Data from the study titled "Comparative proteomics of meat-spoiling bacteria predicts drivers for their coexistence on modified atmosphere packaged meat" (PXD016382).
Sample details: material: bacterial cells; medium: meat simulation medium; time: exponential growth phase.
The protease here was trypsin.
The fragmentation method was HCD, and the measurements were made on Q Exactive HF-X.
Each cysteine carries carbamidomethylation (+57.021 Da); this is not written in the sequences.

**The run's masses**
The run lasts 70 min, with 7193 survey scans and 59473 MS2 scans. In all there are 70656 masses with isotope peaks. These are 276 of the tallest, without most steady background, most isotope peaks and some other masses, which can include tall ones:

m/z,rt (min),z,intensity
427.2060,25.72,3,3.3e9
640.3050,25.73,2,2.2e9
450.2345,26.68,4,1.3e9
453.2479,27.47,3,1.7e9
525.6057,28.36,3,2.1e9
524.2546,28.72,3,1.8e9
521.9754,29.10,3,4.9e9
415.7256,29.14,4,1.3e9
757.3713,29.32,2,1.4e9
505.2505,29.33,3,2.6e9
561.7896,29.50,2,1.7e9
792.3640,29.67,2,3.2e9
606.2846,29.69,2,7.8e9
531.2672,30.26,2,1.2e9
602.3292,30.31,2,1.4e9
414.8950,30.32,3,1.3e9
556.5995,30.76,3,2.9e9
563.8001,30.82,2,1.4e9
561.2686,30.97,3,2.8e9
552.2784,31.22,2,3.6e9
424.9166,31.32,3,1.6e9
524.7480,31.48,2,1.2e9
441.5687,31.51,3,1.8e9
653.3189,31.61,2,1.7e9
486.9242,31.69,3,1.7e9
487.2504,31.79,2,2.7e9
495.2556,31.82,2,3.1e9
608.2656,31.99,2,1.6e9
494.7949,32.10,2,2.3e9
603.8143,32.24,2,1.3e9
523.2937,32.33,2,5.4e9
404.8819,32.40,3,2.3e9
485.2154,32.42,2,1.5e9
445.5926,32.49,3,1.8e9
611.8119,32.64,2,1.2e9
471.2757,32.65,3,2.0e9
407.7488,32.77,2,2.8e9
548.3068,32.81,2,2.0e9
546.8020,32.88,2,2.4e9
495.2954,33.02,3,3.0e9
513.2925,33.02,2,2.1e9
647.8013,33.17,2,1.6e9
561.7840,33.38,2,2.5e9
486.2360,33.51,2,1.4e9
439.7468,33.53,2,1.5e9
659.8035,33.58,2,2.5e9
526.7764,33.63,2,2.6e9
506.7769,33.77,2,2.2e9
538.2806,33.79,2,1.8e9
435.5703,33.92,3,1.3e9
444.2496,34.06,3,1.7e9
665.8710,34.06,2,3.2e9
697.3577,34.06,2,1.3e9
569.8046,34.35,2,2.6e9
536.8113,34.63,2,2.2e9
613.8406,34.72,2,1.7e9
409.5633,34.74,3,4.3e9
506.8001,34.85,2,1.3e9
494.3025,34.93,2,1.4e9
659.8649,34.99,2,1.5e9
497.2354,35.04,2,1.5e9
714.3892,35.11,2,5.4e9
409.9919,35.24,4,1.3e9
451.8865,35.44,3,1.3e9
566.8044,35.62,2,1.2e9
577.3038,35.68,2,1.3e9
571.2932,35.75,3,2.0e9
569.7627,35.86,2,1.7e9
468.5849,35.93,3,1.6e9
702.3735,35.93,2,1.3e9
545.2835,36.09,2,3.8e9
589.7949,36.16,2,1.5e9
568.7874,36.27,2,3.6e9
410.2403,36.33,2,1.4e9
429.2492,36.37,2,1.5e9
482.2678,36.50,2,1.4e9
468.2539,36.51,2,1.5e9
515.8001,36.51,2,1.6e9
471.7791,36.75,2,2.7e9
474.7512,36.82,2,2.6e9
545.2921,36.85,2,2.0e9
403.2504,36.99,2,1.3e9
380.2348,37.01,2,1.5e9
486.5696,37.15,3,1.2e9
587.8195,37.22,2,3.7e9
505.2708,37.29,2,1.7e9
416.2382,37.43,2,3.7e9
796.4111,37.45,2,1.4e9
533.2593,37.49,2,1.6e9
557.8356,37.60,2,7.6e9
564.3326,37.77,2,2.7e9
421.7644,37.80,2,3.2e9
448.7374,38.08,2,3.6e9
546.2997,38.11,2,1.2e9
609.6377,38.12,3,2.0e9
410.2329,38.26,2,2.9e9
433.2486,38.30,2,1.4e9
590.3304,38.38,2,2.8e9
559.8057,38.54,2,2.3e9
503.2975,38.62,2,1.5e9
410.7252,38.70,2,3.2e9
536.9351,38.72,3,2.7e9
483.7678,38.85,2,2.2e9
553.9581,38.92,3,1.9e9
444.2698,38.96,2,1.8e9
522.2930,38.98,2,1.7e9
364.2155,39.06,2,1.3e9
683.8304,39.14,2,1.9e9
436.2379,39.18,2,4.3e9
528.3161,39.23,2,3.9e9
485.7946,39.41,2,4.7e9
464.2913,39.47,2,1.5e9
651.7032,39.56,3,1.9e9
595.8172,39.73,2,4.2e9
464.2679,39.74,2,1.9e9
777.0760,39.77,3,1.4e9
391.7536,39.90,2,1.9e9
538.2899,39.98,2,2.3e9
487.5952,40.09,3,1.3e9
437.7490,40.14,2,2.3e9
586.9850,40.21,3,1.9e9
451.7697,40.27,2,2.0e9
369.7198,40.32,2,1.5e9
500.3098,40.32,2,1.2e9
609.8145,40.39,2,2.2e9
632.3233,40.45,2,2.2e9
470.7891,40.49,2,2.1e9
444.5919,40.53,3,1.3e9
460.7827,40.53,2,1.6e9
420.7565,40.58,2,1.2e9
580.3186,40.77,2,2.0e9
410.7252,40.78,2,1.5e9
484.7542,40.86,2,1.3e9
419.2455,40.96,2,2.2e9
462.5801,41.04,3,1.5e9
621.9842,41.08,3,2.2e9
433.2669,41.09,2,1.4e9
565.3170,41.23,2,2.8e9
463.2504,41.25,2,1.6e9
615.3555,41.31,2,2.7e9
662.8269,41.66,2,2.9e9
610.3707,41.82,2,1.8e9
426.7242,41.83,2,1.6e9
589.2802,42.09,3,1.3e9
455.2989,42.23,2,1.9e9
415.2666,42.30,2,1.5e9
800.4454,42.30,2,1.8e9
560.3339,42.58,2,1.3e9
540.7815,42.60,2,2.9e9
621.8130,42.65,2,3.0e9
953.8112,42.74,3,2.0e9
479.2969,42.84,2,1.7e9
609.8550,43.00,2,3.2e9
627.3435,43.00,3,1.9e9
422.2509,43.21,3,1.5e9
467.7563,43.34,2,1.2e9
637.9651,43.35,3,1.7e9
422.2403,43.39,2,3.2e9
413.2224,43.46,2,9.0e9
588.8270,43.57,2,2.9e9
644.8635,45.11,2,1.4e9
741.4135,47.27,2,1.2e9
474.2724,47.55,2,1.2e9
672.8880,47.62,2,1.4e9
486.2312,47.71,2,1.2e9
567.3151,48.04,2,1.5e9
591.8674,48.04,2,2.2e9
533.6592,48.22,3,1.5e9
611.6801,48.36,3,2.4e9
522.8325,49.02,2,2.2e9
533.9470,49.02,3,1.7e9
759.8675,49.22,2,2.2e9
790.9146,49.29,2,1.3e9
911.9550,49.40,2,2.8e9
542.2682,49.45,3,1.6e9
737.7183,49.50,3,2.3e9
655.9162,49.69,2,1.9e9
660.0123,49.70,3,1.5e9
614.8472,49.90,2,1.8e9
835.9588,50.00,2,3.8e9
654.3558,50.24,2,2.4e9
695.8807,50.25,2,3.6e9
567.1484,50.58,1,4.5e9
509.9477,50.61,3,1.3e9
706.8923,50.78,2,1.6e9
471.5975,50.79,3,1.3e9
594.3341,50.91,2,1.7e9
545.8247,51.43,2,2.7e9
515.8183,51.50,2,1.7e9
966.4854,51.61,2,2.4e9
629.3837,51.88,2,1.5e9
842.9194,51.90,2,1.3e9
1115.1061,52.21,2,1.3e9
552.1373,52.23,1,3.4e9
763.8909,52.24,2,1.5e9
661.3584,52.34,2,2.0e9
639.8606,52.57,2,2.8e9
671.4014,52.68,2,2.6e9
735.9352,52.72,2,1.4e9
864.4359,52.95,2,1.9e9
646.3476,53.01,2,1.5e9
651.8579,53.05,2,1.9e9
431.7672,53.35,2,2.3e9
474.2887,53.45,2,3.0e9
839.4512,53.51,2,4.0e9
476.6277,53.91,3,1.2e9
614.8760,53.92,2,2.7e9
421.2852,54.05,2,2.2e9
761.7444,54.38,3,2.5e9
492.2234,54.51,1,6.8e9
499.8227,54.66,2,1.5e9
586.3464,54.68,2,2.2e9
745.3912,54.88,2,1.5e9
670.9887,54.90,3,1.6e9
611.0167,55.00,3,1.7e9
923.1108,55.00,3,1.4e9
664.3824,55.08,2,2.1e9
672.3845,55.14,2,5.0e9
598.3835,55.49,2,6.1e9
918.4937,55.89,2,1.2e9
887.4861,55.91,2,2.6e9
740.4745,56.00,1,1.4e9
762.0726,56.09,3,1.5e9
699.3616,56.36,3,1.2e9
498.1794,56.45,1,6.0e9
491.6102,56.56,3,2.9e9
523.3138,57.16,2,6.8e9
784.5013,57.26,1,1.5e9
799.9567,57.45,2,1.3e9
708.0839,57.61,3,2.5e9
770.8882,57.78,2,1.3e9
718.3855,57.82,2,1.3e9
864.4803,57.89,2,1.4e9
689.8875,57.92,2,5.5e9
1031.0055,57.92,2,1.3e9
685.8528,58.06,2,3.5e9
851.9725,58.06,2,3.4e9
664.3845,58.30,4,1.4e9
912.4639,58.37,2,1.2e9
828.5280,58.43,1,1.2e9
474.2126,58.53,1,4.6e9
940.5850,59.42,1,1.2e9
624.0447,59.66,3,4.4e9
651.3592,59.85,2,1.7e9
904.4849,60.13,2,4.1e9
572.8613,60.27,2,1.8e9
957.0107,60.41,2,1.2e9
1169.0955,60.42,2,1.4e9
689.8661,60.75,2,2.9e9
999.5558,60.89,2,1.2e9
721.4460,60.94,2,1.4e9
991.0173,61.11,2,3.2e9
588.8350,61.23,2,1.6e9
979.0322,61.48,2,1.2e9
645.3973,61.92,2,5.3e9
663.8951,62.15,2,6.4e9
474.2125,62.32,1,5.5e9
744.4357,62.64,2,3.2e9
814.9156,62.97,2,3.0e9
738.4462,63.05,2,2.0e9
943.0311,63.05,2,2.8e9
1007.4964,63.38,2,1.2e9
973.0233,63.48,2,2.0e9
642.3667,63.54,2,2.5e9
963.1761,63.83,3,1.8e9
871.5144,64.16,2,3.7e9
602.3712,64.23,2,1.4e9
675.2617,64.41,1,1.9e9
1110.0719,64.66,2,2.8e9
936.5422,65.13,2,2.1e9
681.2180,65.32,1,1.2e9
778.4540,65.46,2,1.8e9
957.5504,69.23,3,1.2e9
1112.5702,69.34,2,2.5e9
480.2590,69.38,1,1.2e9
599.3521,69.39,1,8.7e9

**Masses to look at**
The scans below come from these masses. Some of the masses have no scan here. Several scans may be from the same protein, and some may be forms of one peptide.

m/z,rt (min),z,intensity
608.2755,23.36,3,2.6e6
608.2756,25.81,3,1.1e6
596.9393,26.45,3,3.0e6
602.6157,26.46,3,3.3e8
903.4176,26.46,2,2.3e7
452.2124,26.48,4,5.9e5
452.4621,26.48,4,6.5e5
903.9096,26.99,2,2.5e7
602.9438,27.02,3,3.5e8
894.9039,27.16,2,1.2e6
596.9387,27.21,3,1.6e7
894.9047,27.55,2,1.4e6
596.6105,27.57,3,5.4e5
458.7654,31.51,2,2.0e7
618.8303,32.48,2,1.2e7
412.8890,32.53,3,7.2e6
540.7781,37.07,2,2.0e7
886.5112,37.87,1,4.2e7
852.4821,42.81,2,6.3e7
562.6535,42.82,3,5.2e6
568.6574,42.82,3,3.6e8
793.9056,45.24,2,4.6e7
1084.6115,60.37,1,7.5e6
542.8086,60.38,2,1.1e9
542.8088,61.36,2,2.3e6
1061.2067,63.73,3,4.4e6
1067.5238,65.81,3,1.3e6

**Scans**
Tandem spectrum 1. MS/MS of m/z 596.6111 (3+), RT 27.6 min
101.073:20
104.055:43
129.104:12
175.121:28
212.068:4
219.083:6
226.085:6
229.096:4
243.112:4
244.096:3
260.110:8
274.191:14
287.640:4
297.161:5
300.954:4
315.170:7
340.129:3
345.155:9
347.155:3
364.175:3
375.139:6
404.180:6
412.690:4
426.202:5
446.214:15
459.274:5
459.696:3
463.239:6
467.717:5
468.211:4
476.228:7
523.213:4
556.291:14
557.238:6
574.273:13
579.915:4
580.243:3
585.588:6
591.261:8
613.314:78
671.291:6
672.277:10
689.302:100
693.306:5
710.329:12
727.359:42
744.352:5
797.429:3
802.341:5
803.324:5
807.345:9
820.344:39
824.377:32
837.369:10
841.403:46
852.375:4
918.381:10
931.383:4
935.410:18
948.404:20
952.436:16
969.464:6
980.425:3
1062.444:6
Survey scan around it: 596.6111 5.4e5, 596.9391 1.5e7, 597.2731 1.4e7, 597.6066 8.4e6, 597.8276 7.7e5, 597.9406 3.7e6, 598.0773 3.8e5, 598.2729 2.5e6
Peaks accounted for: no ion series assigned
Interpretation: no reliable match

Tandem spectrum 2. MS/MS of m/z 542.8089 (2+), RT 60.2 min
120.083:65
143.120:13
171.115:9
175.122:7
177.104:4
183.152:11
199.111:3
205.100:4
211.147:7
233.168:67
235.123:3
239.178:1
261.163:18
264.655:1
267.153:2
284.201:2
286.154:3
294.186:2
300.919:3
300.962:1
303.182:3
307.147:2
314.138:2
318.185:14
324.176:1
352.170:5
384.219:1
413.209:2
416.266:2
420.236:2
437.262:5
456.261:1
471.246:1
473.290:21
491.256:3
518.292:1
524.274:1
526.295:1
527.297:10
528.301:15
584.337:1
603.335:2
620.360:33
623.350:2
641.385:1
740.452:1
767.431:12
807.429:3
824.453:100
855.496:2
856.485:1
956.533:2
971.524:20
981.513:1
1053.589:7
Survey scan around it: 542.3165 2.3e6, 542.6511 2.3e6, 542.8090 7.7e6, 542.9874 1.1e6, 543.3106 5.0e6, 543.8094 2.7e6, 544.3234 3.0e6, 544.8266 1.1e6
Peaks accounted for:
| m/z | ion |
|---|---|
| 175.122 | y1 |
| 303.182 | y2 |
| 416.266 | y3 |
| 473.290 | y4 |
| 620.360 | y5 |
| 767.431 | y6 |
| 384.219 | y6(2+) |
| 824.453 | y7 |
| 971.524 | y8 |
| 261.163 | b2 |
| 318.185 | b3 |
| 286.154 | y2-NH3 |
| 456.261 | y4-NH3 |
| 603.335 | y5-NH3 |
| 807.429 | y7-NH3 |
| 233.168 | a2 |
| 143.120 | GL-CO internal |
| 171.115 | GL internal |
| 177.104 | FG-CO internal |
| 205.100 | FG internal |
| 352.170 | FGF internal |
| 120.083 | imm(F) |
Interpretation: LFGFFGLQR
Confidence: firm

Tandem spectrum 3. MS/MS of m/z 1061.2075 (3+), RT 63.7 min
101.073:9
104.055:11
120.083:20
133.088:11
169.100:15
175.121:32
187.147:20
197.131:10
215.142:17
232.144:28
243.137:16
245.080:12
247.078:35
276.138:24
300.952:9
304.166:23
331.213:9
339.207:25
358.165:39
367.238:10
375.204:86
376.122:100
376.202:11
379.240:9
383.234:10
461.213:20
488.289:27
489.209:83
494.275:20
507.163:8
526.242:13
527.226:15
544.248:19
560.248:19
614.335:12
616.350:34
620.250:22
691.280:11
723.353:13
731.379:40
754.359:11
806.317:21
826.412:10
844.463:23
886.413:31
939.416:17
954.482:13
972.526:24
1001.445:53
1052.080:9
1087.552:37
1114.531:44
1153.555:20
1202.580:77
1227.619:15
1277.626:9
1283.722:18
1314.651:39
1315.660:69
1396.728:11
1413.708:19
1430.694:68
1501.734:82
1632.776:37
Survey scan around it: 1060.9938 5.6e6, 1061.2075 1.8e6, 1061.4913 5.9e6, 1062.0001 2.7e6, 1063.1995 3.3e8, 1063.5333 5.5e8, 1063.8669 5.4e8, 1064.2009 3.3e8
Peaks accounted for:
| m/z | ion |
|---|---|
| 175.121 | y1 |
| 232.144 | y2 |
| 331.213 | y3 |
| 494.275 | y4 |
| 723.353 | y6 |
| 886.413 | y7 |
| 1001.445 | y8 |
| 1114.531 | y9 |
| 1227.619 | y10 |
| 1314.651 | y11 |
| 1413.708 | y12 |
| 215.142 | b2 |
| 383.234 | b4 |
| 1153.555 | b11 |
| 197.131 | b2-H2O |
| 187.147 | a2 |
| 339.207 | PLQ internal |
| 379.240 | IPAP internal |
| 614.335 | PLQFQ internal |
| 101.073 | imm(Q) |
| 120.083 | imm(F) |
| 1315.660 | y11 iso1 |
Interpretation: TIPAPIDNSDEPLQFQVSLLDYNDYVGR as its M+2 isotope
Confidence: firm

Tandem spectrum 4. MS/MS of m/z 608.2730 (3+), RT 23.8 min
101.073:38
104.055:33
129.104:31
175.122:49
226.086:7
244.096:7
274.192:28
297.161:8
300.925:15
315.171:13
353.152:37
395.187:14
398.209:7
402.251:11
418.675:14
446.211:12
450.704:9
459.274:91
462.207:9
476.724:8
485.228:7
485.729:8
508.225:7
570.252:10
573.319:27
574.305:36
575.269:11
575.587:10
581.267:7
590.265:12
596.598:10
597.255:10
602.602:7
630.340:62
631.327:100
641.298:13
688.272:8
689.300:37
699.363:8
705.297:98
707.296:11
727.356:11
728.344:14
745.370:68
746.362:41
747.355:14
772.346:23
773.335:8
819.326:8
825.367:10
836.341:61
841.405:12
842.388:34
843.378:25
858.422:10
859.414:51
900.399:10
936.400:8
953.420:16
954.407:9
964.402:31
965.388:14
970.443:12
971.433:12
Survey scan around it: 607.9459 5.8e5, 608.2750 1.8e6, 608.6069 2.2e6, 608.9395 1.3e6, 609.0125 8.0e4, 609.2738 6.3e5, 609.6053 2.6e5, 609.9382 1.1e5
Peaks accounted for:
| m/z | ion |
|---|---|
| 175.122 | y1 |
| 274.192 | y2 |
| 402.251 | y3 |
| 459.274 | y4 |
| 574.305 | y5 |
| 631.327 | y6 |
| 745.370 | y7 |
| 859.414 | y8 |
| 315.171 | b3 |
| 462.207 | b4 |
| 590.265 | b5 |
| 705.297 | b6 |
| 353.152 | b6(2+) |
| 836.341 | b7 |
| 418.675 | b7(2+) |
| 964.402 | b8 |
| 728.344 | y7-NH3 |
| 842.388 | y8-NH3 |
| 970.443 | y9-NH3 |
| 485.729 | y9-NH3(2+) |
| 297.161 | b3-H2O |
| 398.209 | b4-CH4SO |
| 641.298 | b6-CH4SO |
| 688.272 | b6-NH3 |
| 772.346 | b7-CH4SO |
| 900.399 | b8-CH4SO |
| 936.400 | a8 |
| 602.602 | p-NH3(3+) |
| 244.096 | QD internal |
| 101.073 | imm(Q) |
| 104.055 | imm(M) |
Interpretation: KGEM(+15.99)QDMQNNGN(+0.98)GQVR
Confidence: tentative
Next best: KGEM(+15.99)QDMQNN(+0.98)GNGQVR [tentative]
The doubt is over which residue is modified.

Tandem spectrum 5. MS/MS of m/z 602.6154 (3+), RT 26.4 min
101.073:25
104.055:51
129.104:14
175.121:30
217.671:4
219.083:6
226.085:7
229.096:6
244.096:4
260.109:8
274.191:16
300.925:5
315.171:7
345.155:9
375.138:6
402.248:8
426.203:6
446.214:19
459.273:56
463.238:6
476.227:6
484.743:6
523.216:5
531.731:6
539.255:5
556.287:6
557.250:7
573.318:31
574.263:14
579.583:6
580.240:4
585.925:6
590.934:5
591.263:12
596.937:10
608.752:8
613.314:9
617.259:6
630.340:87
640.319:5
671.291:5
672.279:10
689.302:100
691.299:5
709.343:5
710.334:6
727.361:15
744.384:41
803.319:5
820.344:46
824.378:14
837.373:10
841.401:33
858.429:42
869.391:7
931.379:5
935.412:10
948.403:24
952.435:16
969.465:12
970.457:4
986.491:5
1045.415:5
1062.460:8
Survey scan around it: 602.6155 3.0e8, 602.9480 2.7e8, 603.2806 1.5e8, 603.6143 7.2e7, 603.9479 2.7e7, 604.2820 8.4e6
Peaks accounted for:
| m/z | ion |
|---|---|
| 175.121 | y1 |
| 274.191 | y2 |
| 402.248 | y3 |
| 459.273 | y4 |
| 573.318 | y5 |
| 630.340 | y6 |
| 744.384 | y7 |
| 858.429 | y8 |
| 986.491 | y9 |
| 315.171 | b3 |
| 446.214 | b4 |
| 689.302 | b6 |
| 345.155 | b6(2+) |
| 820.344 | b7 |
| 948.403 | b8 |
| 531.731 | b9(2+) |
| 617.259 | b11(2+) |
| 556.287 | y5-NH3 |
| 613.314 | y6-NH3 |
| 727.361 | y7-NH3 |
| 841.401 | y8-NH3 |
| 969.465 | y9-NH3 |
| 557.250 | b5-NH3 |
| 671.291 | b6-H2O |
| 672.279 | b6-NH3 |
| 803.319 | b7-NH3 |
| 931.379 | b8-NH3 |
| 1045.415 | b9-NH3 |
| 523.216 | b9-NH3(2+) |
| 580.240 | b10-NH3(2+) |
| 608.752 | b11-NH3(2+) |
| 596.937 | p-NH3(3+) |
| 229.096 | NN internal |
| 244.096 | QD internal |
| 260.109 | MQ internal |
| 375.138 | MQD internal |
| 101.073 | imm(Q) |
| 104.055 | imm(M) |
Interpretation: KGEMQDMQNNGNGQVR
Confidence: firm

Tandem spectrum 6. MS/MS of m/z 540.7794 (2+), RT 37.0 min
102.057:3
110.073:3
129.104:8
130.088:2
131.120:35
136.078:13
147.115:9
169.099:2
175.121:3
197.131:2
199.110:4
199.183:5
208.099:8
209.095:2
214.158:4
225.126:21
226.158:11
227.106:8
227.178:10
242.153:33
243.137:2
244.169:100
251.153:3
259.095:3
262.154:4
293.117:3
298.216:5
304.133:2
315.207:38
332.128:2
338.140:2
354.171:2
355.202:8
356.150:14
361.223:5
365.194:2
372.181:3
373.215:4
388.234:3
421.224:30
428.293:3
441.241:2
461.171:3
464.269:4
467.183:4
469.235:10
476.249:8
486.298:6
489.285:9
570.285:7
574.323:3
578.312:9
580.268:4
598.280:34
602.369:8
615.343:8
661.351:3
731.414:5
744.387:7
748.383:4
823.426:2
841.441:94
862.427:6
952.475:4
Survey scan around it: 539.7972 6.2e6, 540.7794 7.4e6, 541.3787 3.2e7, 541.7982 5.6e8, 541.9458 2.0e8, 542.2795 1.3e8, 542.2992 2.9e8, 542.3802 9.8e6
Peaks accounted for:
| m/z | ion |
|---|---|
| 175.121 | y1 |
| 262.154 | y2 |
| 361.223 | y3 |
| 489.285 | y4 |
| 602.369 | y5 |
| 731.414 | y6 |
| 476.249 | y8(2+) |
| 332.128 | b3-H2O |
| 461.171 | b4-H2O |
| 102.057 | a1 |
| 136.078 | imm(Y) |
Interpretation: EGYELQVSR
Confidence: good

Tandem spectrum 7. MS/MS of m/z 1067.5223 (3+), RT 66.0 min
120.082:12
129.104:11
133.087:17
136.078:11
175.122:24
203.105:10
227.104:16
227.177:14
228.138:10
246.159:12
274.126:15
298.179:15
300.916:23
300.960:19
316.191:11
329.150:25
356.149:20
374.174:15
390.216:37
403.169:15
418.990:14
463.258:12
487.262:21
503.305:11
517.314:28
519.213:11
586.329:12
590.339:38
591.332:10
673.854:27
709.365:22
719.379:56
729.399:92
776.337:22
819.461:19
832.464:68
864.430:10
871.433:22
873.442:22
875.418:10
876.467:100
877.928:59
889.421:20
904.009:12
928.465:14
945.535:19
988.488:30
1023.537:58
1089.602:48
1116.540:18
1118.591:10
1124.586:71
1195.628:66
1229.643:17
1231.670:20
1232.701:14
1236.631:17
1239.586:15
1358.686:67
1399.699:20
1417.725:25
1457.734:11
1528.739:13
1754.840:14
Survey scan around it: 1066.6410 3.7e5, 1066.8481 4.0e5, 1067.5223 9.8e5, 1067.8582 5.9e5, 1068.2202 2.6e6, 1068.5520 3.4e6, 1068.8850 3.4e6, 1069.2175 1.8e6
Peaks accounted for:
| m/z | ion |
|---|---|
| 175.122 | y1 |
| 390.216 | y3 |
| 503.305 | y4 |
| 590.339 | y5 |
| 719.379 | y6 |
| 832.464 | y7 |
| 945.535 | y8 |
| 1089.602 | y10 |
| 1236.631 | y11 |
| 1399.699 | y12 |
| 1528.739 | y13 |
| 1754.840 | y15 |
| 877.928 | y15(2+) |
| 928.465 | y16(2+) |
| 274.126 | b2 |
| 403.169 | b3 |
| 776.337 | b6 |
| 889.421 | b7 |
| 988.488 | b8 |
| 1116.540 | b9 |
| 1229.643 | b10 |
| 356.149 | PEE internal |
| 374.174 | EPF internal |
| 487.262 | PFEL internal |
| 519.213 | PEEY internal |
| 586.329 | PFELV internal |
| 120.082 | imm(F) |
| 136.078 | imm(Y) |
Interpretation: LCEPFELVQIDTPEEYM(+15.99)GSIIESLSQR as its M+1 isotope
Confidence: firm

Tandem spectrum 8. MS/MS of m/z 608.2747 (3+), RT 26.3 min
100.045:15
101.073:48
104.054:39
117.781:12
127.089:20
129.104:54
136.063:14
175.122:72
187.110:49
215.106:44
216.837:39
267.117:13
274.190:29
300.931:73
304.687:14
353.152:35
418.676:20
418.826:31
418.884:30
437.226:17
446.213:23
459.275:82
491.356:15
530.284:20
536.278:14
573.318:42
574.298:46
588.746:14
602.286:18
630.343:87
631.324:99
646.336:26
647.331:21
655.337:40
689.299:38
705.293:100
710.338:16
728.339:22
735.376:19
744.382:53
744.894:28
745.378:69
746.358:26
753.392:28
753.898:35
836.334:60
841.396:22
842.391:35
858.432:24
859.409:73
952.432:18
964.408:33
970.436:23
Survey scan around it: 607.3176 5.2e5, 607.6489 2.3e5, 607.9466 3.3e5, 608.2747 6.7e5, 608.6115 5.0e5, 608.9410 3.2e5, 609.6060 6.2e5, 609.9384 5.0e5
Peaks accounted for:
| m/z | ion |
|---|---|
| 175.122 | y1 |
| 274.190 | y2 |
| 459.275 | y4 |
| 574.298 | y5 |
| 631.324 | y6 |
| 745.378 | y7 |
| 859.409 | y8 |
| 446.213 | b4 |
| 689.299 | b6 |
| 836.334 | b7 |
| 418.676 | b7(2+) |
| 964.408 | b8 |
| 728.339 | y7-NH3 |
| 842.391 | y8-NH3 |
| 970.436 | y9-NH3 |
| 101.073 | imm(Q) |
| 104.054 | imm(M) |
Interpretation: KGEMQDM(+15.99)QNNGN(+0.98)GQVR
Confidence: speculative

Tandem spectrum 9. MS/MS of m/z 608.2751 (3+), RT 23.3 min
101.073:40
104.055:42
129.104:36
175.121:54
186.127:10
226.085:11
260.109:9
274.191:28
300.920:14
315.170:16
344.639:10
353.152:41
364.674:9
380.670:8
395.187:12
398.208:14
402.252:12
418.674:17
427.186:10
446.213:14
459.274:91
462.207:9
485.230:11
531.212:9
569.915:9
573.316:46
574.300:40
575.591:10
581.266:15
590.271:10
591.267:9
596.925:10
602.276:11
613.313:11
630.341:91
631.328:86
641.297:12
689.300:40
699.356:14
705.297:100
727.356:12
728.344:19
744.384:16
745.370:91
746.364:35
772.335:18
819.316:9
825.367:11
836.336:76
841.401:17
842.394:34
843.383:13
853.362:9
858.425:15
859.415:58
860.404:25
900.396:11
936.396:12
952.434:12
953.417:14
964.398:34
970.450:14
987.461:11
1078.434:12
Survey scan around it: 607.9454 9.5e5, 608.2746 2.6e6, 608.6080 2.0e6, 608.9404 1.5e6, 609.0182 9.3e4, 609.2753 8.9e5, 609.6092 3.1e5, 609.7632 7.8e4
Relative to scan 5, this peptide measures about 16.98 Da heavier. The peaks in common include scan 5's b3, y1, y2, y3, y4, y5 and y6.
Peaks accounted for:
| m/z | ion |
|---|---|
| 175.121 | y1 |
| 274.191 | y2 |
| 402.252 | y3 |
| 459.274 | y4 |
| 573.316 | y5 |
| 630.341 | y6 |
| 745.370 | y7 |
| 859.415 | y8 |
| 186.127 | b2 |
| 315.170 | b3 |
| 462.207 | b4 |
| 590.271 | b5 |
| 705.297 | b6 |
| 353.152 | b6(2+) |
| 836.336 | b7 |
| 418.674 | b7(2+) |
| 964.398 | b8 |
| 1078.434 | b9 |
| 613.313 | y6-NH3 |
| 728.344 | y7-NH3 |
| 364.674 | y7-NH3(2+) |
| 842.394 | y8-NH3 |
| 970.450 | y9-NH3 |
| 398.208 | b4-CH4SO |
| 641.297 | b6-CH4SO |
| 344.639 | b6-NH3(2+) |
| 772.335 | b7-CH4SO |
| 819.316 | b7-NH3 |
| 900.396 | b8-CH4SO |
| 531.212 | b9-NH3(2+) |
| 602.276 | p-H2O(3+) |
| 260.109 | MQ internal |
| 101.073 | imm(Q) |
| 104.055 | imm(M) |
Interpretation: KGEM(+15.99)QDMQNN(+0.98)GNGQVR
Confidence: tentative
Next best: KGEM(+15.99)QDMQNNGN(+0.98)GQVR [tentative]
The doubt is over which residue is modified.

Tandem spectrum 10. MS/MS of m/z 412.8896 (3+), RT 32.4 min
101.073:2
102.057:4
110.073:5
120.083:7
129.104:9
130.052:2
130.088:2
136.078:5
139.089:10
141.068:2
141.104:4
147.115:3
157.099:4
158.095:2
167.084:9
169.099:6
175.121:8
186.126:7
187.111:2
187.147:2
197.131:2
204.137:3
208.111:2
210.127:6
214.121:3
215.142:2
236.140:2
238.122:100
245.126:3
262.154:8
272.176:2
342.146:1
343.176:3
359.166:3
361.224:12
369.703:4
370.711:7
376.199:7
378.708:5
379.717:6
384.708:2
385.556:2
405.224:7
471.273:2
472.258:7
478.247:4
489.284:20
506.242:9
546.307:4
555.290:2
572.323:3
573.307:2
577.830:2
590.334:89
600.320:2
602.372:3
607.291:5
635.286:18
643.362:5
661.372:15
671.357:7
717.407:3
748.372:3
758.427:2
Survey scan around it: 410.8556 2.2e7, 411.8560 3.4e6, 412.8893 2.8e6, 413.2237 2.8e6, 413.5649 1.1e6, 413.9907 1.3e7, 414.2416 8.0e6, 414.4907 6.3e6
Against scan 6, the neutral mass is about 156.10 Da heavier. The peaks in common include scan 6's y1, y2, y3, y4 and y5.
Peaks accounted for:
| m/z | ion |
|---|---|
| 175.121 | y1 |
| 262.154 | y2 |
| 361.224 | y3 |
| 489.284 | y4 |
| 602.372 | y5 |
| 343.176 | b3 |
| 506.242 | b4 |
| 635.286 | b5 |
| 748.372 | b6 |
| 158.095 | y1-NH3 |
| 245.126 | y2-NH3 |
| 471.273 | y4-H2O |
| 472.258 | y4-NH3 |
| 236.140 | y4-H2O(2+) |
| 478.247 | a4 |
| 607.291 | a5 |
| 101.073 | imm(Q) |
| 102.057 | imm(E) |
| 136.078 | imm(Y) |
Interpretation: REGYELQVSR
Confidence: firm

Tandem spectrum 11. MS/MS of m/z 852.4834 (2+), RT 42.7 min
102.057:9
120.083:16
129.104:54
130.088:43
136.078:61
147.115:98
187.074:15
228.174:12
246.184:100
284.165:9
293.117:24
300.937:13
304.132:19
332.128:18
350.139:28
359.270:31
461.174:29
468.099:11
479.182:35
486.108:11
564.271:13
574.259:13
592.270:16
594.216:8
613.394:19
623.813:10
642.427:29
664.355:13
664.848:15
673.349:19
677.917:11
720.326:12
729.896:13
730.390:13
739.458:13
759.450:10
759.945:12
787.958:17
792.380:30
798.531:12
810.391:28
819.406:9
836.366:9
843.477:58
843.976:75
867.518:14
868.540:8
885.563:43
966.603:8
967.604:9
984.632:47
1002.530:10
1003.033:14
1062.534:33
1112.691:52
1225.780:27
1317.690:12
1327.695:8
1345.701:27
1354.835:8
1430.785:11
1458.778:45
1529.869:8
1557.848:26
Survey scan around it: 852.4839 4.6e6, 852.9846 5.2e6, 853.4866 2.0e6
Relative to scan 6, the neutral mass is about 623.41 Da heavier. Shifted by that mass: scan 6's y1 to 798.531 (y7 here), y2 to 885.563 (y8 here), y3 to 984.632 (y9 here), y4 to 1112.691 (y10 here), y5 to 1225.780 (y11 here).
Peaks accounted for:
| m/z | ion |
|---|---|
| 147.115 | y1 |
| 246.184 | y2 |
| 359.270 | y3 |
| 642.427 | y6 |
| 798.531 | y7 |
| 885.563 | y8 |
| 984.632 | y9 |
| 1112.691 | y10 |
| 1225.780 | y11 |
| 613.394 | y11(2+) |
| 1354.835 | y12 |
| 677.917 | y12(2+) |
| 759.450 | y13(2+) |
| 787.958 | y14(2+) |
| 187.074 | b2 |
| 350.139 | b3 |
| 479.182 | b4 |
| 592.270 | b5 |
| 720.326 | b6 |
| 819.406 | b7 |
| 1062.534 | b9 |
| 623.813 | b11(2+) |
| 1345.701 | b12 |
| 673.349 | b12(2+) |
| 1458.778 | b13 |
| 729.896 | b13(2+) |
| 1557.848 | b14 |
| 129.104 | y1-H2O |
| 130.088 | y1-NH3 |
| 228.174 | y2-H2O |
| 868.540 | y8-NH3 |
| 967.604 | y9-NH3 |
| 332.128 | b3-H2O |
| 461.174 | b4-H2O |
| 574.259 | b5-H2O |
| 102.057 | a1 |
| 564.271 | a5 |
| 1317.690 | a12 |
| 1430.785 | a13 |
| 843.477 | p-H2O(2+) |
| 843.976 | p-NH3(2+) |
| 284.165 | PSV internal |
| 293.117 | YE internal |
| 136.078 | imm(Y) |
| 759.945 | y13(2+) iso1 |
Interpretation: EGYELQVSRPSVIVK
Confidence: firm

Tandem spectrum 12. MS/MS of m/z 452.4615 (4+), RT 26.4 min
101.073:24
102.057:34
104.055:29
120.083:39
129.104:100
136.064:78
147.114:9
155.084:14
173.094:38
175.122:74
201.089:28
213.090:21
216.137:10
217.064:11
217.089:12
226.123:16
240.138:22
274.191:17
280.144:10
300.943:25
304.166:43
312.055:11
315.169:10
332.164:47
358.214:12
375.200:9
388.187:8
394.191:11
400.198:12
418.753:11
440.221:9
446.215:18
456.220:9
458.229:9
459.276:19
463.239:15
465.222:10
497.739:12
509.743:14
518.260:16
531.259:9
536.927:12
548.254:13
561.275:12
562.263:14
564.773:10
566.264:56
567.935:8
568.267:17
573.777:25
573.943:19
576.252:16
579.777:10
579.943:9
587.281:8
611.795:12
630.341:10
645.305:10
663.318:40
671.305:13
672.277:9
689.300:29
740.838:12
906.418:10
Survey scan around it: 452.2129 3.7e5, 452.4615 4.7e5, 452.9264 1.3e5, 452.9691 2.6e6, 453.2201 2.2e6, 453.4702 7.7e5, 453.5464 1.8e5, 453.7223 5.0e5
Peaks accounted for:
| m/z | ion |
|---|---|
| 175.122 | y1 |
| 274.191 | y2 |
| 459.276 | y4 |
| 630.341 | y6 |
| 315.169 | b3 |
| 446.215 | b4 |
| 689.300 | b6 |
| 671.305 | b6-H2O |
| 672.277 | b6-NH3 |
| 101.073 | imm(Q) |
| 102.057 | imm(E) |
| 104.055 | imm(M) |
Interpretation: KGEMQDMQNNGNGQVR as its M+1 isotope
Confidence: tentative
Next best: KGEMQDMQNN(+0.98)GNGQVR [speculative]
Either deamidation, or the instrument picked a heavier isotope.

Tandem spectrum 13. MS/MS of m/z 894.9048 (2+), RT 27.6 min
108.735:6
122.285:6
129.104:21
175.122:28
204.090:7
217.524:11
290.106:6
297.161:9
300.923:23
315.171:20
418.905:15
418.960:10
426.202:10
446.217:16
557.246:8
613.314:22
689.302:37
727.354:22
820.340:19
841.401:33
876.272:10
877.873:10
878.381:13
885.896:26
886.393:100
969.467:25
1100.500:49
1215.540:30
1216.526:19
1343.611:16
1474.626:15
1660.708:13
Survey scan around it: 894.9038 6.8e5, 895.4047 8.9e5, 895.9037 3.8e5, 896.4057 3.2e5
Peaks accounted for:
| m/z | ion |
|---|---|
| 175.122 | y1 |
| 613.314 | y6 |
| 727.354 | y7 |
| 841.401 | y8 |
| 969.467 | y9 |
| 1100.500 | y10 |
| 1215.540 | y11 |
| 1343.611 | y12 |
| 1474.626 | y13 |
| 1660.708 | y15 |
| 315.171 | b3 |
| 446.217 | b4 |
| 689.302 | b6 |
| 820.340 | b7 |
| 297.161 | b3-H2O |
| 557.246 | b5-NH3 |
| 885.896 | p-H2O(2+) |
| 886.393 | p-NH3(2+) |
Interpretation: KGEMQDMQNNGN(-17.03)GQVR
Confidence: tentative
Next best: KGEMQDMQNNGNGQ(-17.03)VR [speculative]
The doubt is over which residue is modified.

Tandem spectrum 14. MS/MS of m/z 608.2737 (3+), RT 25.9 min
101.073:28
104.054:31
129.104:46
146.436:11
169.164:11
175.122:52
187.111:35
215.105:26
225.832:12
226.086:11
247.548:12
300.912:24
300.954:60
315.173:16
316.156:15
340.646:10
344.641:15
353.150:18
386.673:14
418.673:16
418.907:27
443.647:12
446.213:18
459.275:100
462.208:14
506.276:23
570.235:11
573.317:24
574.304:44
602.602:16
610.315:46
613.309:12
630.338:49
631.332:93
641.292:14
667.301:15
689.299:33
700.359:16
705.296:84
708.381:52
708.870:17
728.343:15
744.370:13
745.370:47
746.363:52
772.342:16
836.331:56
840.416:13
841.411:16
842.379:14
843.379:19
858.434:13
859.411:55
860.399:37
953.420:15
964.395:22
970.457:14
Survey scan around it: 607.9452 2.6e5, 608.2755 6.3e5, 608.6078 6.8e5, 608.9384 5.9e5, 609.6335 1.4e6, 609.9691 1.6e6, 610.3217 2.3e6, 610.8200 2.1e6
Against scan 5, this peptide measures about 16.97 Da heavier. The peaks in common include that scan's b3, y1, y4, y5 and y6.
Peaks accounted for:
| m/z | ion |
|---|---|
| 175.122 | y1 |
| 459.275 | y4 |
| 573.317 | y5 |
| 630.338 | y6 |
| 745.370 | y7 |
| 859.411 | y8 |
| 315.173 | b3 |
| 462.208 | b4 |
| 705.296 | b6 |
| 353.150 | b6(2+) |
| 836.331 | b7 |
| 418.673 | b7(2+) |
| 964.395 | b8 |
| 613.309 | y6-NH3 |
| 728.343 | y7-NH3 |
| 842.379 | y8-NH3 |
| 970.457 | y9-NH3 |
| 344.641 | b6-NH3(2+) |
| 772.342 | b7-CH4SO |
| 602.602 | p-NH3(3+) |
| 101.073 | imm(Q) |
| 104.054 | imm(M) |
Interpretation: KGEM(+15.99)QDMQNN(+0.98)GNGQVR
Confidence: tentative
Next best: KGEM(+15.99)QDMQNNGN(+0.98)GQVR [speculative]
The doubt is over which residue is modified.

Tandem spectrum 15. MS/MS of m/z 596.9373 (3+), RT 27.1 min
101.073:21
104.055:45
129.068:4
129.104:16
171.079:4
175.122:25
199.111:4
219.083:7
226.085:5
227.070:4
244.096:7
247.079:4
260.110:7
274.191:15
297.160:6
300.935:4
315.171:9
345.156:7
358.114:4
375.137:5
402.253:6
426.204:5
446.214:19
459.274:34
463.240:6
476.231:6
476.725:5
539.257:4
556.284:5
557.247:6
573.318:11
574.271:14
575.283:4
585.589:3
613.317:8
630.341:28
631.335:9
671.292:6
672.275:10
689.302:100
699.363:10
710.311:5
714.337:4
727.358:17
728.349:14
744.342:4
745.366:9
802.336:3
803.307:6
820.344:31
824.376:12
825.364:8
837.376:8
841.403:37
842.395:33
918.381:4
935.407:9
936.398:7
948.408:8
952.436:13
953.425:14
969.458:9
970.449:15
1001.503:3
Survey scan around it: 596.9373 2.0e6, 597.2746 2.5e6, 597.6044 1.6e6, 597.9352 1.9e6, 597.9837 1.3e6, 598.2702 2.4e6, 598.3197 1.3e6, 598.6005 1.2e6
Relative to scan 5, the neutral mass is about 17.03 Da lighter. Recurring here: scan 5's b7, b8, y1, y2, y3, y4, y5 and y6. Moved by the same mass: scan 5's y7 to 727.358, y8 to 841.403, y9 to 969.458.
Peaks accounted for:
| m/z | ion |
|---|---|
| 175.122 | y1 |
| 274.191 | y2 |
| 402.253 | y3 |
| 459.274 | y4 |
| 573.318 | y5 |
| 630.341 | y6 |
| 727.358 | y7 |
| 841.403 | y8 |
| 969.458 | y9 |
| 802.336 | y14(2+) |
| 315.171 | b3 |
| 446.214 | b4 |
| 574.271 | b5 |
| 689.302 | b6 |
| 345.156 | b6(2+) |
| 820.344 | b7 |
| 948.408 | b8 |
| 613.317 | y6-NH3 |
| 824.376 | y8-NH3 |
| 952.436 | y9-NH3 |
| 476.725 | y9-NH3(2+) |
| 297.160 | b3-H2O |
| 557.247 | b5-NH3 |
| 671.292 | b6-H2O |
| 672.275 | b6-NH3 |
| 219.083 | DM-CO internal |
| 244.096 | QD internal |
| 247.079 | DM internal |
| 260.110 | MQ internal |
| 375.137 | MQD internal |
| 101.073 | imm(Q) |
| 104.055 | imm(M) |
Interpretation: KGEMQDMQNN(-17.03)GNGQVR
Confidence: fair
Next best: KGEMQDMQN(-17.03)NGNGQVR [speculative]
The doubt is over which residue is modified.

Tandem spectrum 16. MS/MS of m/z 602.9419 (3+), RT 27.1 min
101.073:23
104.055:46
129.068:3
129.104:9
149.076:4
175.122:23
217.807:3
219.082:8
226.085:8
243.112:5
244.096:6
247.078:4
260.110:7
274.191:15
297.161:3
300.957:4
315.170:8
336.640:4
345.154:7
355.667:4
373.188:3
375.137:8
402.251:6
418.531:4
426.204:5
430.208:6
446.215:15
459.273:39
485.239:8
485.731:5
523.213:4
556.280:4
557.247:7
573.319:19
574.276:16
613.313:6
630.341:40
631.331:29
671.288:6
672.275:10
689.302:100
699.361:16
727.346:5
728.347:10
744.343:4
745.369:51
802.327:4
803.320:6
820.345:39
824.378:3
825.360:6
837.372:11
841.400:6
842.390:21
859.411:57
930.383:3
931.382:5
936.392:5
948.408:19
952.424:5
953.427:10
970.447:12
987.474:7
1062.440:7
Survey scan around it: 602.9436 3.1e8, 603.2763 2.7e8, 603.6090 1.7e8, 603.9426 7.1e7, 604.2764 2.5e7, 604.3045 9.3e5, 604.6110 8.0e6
Against scan 5, the neutral mass is about 0.98 Da heavier. Recurring here: scan 5's b7, b8, y1, y2, y3, y4, y5 and y6. Shifted by that mass: that scan's y7 to 745.369, y8 to 859.411, y9 to 987.474.
Peaks accounted for:
| m/z | ion |
|---|---|
| 175.122 | y1 |
| 274.191 | y2 |
| 402.251 | y3 |
| 459.273 | y4 |
| 573.319 | y5 |
| 630.341 | y6 |
| 745.369 | y7 |
| 373.188 | y7(2+) |
| 859.411 | y8 |
| 430.208 | y8(2+) |
| 987.474 | y9 |
| 315.170 | b3 |
| 446.215 | b4 |
| 574.276 | b5 |
| 689.302 | b6 |
| 345.154 | b6(2+) |
| 820.345 | b7 |
| 948.408 | b8 |
| 1062.440 | b9 |
| 613.313 | y6-NH3 |
| 728.347 | y7-NH3 |
| 842.390 | y8-NH3 |
| 970.447 | y9-NH3 |
| 485.731 | y9-NH3(2+) |
| 297.161 | b3-H2O |
| 557.247 | b5-NH3 |
| 671.288 | b6-H2O |
| 672.275 | b6-NH3 |
| 336.640 | b6-NH3(2+) |
| 802.327 | b7-H2O |
| 803.320 | b7-NH3 |
| 931.382 | b8-NH3 |
| 523.213 | b9-NH3(2+) |
| 219.082 | DM-CO internal |
| 243.112 | QN internal |
| 244.096 | QD internal |
| 247.078 | DM internal |
| 260.110 | MQ internal |
| 375.137 | MQD internal |
| 101.073 | imm(Q) |
| 104.055 | imm(M) |
Interpretation: KGEMQDMQNN(+0.98)GNGQVR
Confidence: firm

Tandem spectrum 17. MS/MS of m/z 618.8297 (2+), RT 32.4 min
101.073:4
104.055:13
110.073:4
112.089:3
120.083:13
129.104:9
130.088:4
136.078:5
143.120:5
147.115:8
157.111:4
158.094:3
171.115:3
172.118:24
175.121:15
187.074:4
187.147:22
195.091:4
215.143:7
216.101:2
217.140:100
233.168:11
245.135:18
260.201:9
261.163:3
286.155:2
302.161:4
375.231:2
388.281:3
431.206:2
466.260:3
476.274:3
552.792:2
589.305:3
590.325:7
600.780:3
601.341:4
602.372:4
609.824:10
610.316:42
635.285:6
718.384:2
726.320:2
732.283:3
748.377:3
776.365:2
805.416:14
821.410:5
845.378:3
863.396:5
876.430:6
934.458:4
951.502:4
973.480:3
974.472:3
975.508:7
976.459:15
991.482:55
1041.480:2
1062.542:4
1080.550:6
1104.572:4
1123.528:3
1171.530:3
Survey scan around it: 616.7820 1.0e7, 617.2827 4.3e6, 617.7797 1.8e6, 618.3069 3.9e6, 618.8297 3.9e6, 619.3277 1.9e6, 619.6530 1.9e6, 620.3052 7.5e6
The same neutral mass as scan 10, at another charge and at about the same time. Shared peaks include that scan's b5, b6, y1 and y5.
Peaks accounted for:
| m/z | ion |
|---|---|
| 175.121 | y1 |
| 602.372 | y5 |
| 951.502 | y8 |
| 1080.550 | y9 |
| 286.155 | b2 |
| 635.285 | b5 |
| 748.377 | b6 |
| 876.430 | b7 |
| 975.508 | b8 |
| 1062.542 | b9 |
| 157.111 | y1-H2O |
| 158.094 | y1-NH3 |
| 609.824 | p-H2O(2+) |
| 610.316 | p-NH3(2+) |
| 101.073 | imm(Q) |
| 112.089 | imm(R-NH3) |
| 136.078 | imm(Y) |
Interpretation: REGYELQVSR
Confidence: good

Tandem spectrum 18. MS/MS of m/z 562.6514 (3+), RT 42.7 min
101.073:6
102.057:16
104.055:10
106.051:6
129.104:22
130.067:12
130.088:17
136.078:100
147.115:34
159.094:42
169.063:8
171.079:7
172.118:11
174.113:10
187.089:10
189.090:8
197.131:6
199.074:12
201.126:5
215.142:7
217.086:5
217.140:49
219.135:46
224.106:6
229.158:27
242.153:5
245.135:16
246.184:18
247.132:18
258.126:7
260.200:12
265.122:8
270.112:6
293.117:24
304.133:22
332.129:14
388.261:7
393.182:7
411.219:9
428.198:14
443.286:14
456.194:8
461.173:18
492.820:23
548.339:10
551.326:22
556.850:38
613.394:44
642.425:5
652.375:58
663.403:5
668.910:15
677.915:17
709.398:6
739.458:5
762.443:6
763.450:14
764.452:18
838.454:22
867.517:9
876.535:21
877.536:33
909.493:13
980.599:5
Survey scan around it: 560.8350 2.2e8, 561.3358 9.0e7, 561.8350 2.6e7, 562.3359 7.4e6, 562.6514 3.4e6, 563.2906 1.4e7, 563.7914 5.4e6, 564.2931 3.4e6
Compared with scan 11, the neutral mass is about 18.02 Da lighter. Recurring here: that scan's y1, y2, y6, y11(2+) and y12(2+). Shifted by that mass: scan 11's b4 to 461.173.
Peaks accounted for:
| m/z | ion |
|---|---|
| 147.115 | y1 |
| 246.184 | y2 |
| 642.425 | y6 |
| 443.286 | y8(2+) |
| 492.820 | y9(2+) |
| 556.850 | y10(2+) |
| 613.394 | y11(2+) |
| 677.915 | y12(2+) |
| 169.063 | b2 |
| 332.129 | b3 |
| 461.173 | b4 |
| 129.104 | y1-H2O |
| 130.088 | y1-NH3 |
| 229.158 | y2-NH3 |
| 548.339 | y10-NH3(2+) |
| 668.910 | y12-H2O(2+) |
| 304.133 | a3 |
| 101.073 | imm(Q) |
| 102.057 | imm(E) |
| 136.078 | imm(Y) |
Interpretation: (-18.01)-EGYELQVSRPSVIVK
Confidence: fair

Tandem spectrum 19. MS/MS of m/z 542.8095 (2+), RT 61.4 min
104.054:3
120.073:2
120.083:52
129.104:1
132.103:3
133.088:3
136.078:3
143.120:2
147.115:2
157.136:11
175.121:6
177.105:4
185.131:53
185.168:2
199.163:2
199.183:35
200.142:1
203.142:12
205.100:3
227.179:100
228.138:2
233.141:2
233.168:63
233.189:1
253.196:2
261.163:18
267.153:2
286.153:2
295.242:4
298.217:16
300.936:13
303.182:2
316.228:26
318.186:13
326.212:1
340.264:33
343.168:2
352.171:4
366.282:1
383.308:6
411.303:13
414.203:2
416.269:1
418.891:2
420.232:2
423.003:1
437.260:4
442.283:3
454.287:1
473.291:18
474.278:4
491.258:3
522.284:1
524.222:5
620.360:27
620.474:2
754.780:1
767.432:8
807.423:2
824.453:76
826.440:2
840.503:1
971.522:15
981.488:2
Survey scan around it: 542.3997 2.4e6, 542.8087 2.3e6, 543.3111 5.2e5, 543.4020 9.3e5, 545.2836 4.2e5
Same precursor as scan 2. The peaks in common include that scan's y1, y2, y3, y4, y5, y6, y7 and y8.
Peaks accounted for:
| m/z | ion |
|---|---|
| 175.121 | y1 |
| 303.182 | y2 |
| 416.269 | y3 |
| 473.291 | y4 |
| 620.360 | y5 |
| 767.432 | y6 |
| 824.453 | y7 |
| 971.522 | y8 |
| 261.163 | b2 |
| 318.186 | b3 |
| 286.153 | y2-NH3 |
| 807.423 | y7-NH3 |
| 233.168 | a2 |
| 177.105 | FG-CO internal |
| 205.100 | FG internal |
| 352.171 | FGF internal |
| 120.083 | imm(F) |
Interpretation: LFGFFGLQR
Confidence: firm

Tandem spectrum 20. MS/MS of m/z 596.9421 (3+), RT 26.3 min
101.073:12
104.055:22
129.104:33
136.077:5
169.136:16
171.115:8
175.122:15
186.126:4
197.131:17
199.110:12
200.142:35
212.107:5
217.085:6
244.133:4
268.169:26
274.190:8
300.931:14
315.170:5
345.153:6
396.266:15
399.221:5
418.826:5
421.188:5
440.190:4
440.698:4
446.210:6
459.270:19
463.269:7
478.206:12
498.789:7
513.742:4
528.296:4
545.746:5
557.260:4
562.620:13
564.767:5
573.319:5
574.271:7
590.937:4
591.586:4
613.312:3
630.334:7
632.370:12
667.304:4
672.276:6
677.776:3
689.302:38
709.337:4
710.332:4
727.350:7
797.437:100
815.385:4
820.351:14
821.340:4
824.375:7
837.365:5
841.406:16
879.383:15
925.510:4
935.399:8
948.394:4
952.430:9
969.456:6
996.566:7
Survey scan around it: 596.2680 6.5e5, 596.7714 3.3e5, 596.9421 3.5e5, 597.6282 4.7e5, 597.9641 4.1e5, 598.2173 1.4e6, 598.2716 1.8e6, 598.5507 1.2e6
Relative to scan 5, this peptide measures about 17.02 Da lighter. Recurring here: that scan's b6(2+), b7, b8, y1, y2, y4, y5 and y6. Moved by the same mass: that scan's y7 to 727.350, y8 to 841.406, y9 to 969.456.
Peaks accounted for:
| m/z | ion |
|---|---|
| 175.122 | y1 |
| 274.190 | y2 |
| 459.270 | y4 |
| 573.319 | y5 |
| 630.334 | y6 |
| 727.350 | y7 |
| 841.406 | y8 |
| 969.456 | y9 |
| 186.126 | b2 |
| 315.170 | b3 |
| 446.210 | b4 |
| 574.271 | b5 |
| 689.302 | b6 |
| 345.153 | b6(2+) |
| 820.351 | b7 |
| 948.394 | b8 |
| 613.312 | y6-NH3 |
| 710.332 | y7-NH3 |
| 824.375 | y8-NH3 |
| 952.430 | y9-NH3 |
| 672.276 | b6-NH3 |
| 590.937 | p-H2O(3+) |
| 101.073 | imm(Q) |
| 104.055 | imm(M) |
Interpretation: KGEMQDMQNN(-17.03)GNGQVR
Confidence: fair

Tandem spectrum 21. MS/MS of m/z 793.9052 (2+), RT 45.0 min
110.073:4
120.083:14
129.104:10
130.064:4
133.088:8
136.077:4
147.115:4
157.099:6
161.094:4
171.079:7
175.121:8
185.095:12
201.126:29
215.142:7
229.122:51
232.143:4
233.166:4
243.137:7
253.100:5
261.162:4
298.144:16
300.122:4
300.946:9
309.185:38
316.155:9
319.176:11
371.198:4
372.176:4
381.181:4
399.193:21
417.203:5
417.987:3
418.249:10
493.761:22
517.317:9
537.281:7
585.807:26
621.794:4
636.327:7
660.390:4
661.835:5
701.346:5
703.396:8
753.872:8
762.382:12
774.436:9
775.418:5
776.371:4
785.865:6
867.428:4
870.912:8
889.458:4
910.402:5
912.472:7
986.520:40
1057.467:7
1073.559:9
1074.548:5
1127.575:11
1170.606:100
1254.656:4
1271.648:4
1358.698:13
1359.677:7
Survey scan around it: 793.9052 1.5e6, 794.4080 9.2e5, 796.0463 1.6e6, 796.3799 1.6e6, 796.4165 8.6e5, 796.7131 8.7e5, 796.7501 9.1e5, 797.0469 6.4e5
Peaks accounted for:
| m/z | ion |
|---|---|
| 175.121 | y1 |
| 232.143 | y2 |
| 319.176 | y3 |
| 418.249 | y4 |
| 517.317 | y5 |
| 703.396 | y6 |
| 774.436 | y7 |
| 889.458 | y8 |
| 986.520 | y9 |
| 493.761 | y9(2+) |
| 1073.559 | y10 |
| 537.281 | y10(2+) |
| 1170.606 | y11 |
| 585.807 | y11(2+) |
| 1271.648 | y12 |
| 636.327 | y12(2+) |
| 1358.698 | y13 |
| 229.122 | b2 |
| 316.155 | b3 |
| 417.203 | b4 |
| 298.144 | b3-H2O |
| 399.193 | b4-H2O |
| 201.126 | a2 |
| 157.099 | PS-CO internal |
| 185.095 | PS internal |
| 300.122 | SPD internal |
Interpretation: VESTPSPDAWVVSGR
Confidence: firm

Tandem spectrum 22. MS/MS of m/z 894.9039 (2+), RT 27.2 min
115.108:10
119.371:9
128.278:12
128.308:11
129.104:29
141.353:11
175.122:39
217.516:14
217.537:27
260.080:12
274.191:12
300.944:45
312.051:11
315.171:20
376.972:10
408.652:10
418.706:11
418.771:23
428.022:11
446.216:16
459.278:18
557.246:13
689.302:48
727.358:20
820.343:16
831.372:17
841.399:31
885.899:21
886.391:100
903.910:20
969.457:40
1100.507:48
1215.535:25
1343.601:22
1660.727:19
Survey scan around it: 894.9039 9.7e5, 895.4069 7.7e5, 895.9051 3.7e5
Peaks accounted for:
| m/z | ion |
|---|---|
| 175.122 | y1 |
| 274.191 | y2 |
| 459.278 | y4 |
| 727.358 | y7 |
| 841.399 | y8 |
| 969.457 | y9 |
| 1100.507 | y10 |
| 1215.535 | y11 |
| 1343.601 | y12 |
| 315.171 | b3 |
| 446.216 | b4 |
| 689.302 | b6 |
| 820.343 | b7 |
| 557.246 | b5-NH3 |
| 885.899 | p-H2O(2+) |
| 886.391 | p-NH3(2+) |
Interpretation: KGEMQDMQNNGN(-17.03)GQVR
Confidence: speculative
Next best: KGEMQDMQNN(-17.03)GNGQVR [speculative]
The doubt is over which residue is modified.

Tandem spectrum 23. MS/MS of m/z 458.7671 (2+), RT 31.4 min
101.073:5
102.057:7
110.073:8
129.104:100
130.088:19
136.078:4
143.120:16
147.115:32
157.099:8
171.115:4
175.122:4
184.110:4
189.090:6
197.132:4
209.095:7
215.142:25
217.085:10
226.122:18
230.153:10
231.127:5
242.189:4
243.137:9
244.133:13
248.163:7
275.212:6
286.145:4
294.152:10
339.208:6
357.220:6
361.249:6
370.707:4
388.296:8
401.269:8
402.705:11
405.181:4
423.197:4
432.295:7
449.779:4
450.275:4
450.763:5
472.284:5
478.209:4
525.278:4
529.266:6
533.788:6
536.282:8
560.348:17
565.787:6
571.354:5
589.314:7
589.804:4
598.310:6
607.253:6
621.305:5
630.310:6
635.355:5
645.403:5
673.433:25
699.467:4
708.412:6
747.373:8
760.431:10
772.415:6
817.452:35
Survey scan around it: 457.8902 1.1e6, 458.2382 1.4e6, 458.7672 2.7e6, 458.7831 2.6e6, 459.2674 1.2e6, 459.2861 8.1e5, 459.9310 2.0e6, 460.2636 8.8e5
Peaks accounted for:
| m/z | ion |
|---|---|
| 147.115 | y1 |
| 248.163 | y2 |
| 361.249 | y3 |
| 645.403 | y6 |
| 760.431 | y7 |
| 817.452 | y8 |
| 157.099 | b2 |
| 130.088 | y1-NH3 |
| 230.153 | y2-H2O |
| 129.104 | a2 |
| 244.133 | a3 |
Interpretation: VGDNVALTK
Confidence: firm

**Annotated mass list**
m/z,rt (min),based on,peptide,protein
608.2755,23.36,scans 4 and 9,KGEM(+15.99)QDMQNNGN(+0.98)GQVR (site uncertain),typA
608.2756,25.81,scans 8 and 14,KGEM(+15.99)QDMQNN(+0.98)GNGQVR (site uncertain),typA
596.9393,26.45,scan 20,KGEMQDMQNN(-17.03)GNGQVR (uncertain),"typA, if the peptide is right"
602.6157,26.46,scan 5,KGEMQDMQNNGNGQVR,typA
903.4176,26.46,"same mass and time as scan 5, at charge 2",KGEMQDMQNNGNGQVR,typA
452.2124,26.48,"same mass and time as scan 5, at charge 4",KGEMQDMQNNGNGQVR,typA
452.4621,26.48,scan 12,KGEMQDMQNNGNGQVR as its M+1 isotope (uncertain),"typA, if the peptide is right"
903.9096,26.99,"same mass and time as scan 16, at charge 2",KGEMQDMQNN(+0.98)GNGQVR,typA
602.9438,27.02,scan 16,KGEMQDMQNN(+0.98)GNGQVR,typA
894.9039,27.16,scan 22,KGEMQDMQNNGN(-17.03)GQVR (only a guess),"typA, if the peptide is right"
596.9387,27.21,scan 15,KGEMQDMQNN(-17.03)GNGQVR (uncertain),"typA, if the peptide is right"
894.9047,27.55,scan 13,KGEMQDMQNNGN(-17.03)GQVR (only a guess),"typA, if the peptide is right"
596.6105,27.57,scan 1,unknown,-
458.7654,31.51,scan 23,VGDNVALTK,typA
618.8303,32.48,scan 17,REGYELQVSR,typA
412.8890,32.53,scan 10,REGYELQVSR,typA
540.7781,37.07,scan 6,EGYELQVSR,typA
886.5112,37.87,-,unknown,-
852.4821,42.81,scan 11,EGYELQVSRPSVIVK,typA
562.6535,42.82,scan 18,(-18.01)-EGYELQVSRPSVIVK (uncertain),"typA, if the peptide is right"
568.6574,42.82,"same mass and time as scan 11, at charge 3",EGYELQVSRPSVIVK,typA
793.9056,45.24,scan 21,VESTPSPDAWVVSGR,typA
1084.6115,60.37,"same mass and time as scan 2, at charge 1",LFGFFGLQR,typA
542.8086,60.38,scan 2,LFGFFGLQR,typA
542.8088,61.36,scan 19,LFGFFGLQR,typA
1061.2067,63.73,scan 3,TIPAPIDNSDEPLQFQVSLLDYNDYVGR as its M+2 isotope,typA
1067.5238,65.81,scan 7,LCEPFELVQIDTPEEYM(+15.99)GSIIESLSQR as its M+1 isotope,typA

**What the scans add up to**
- Scans 2, 3, 4, 5, 6, 7, 9, 10, 11, 14, 16, 17, 19, 21 and 23: 9 peptides of Large ribosomal subunit assembly factor BipA (typA, A0A2R8A0V0). These scans cover residues 197-224, 237-245, 258-266, 351-365, 379-394 and 400-442 of its 614 residues. Scans 8, 12, 13, 15, 18, 20 and 22 may belong here too.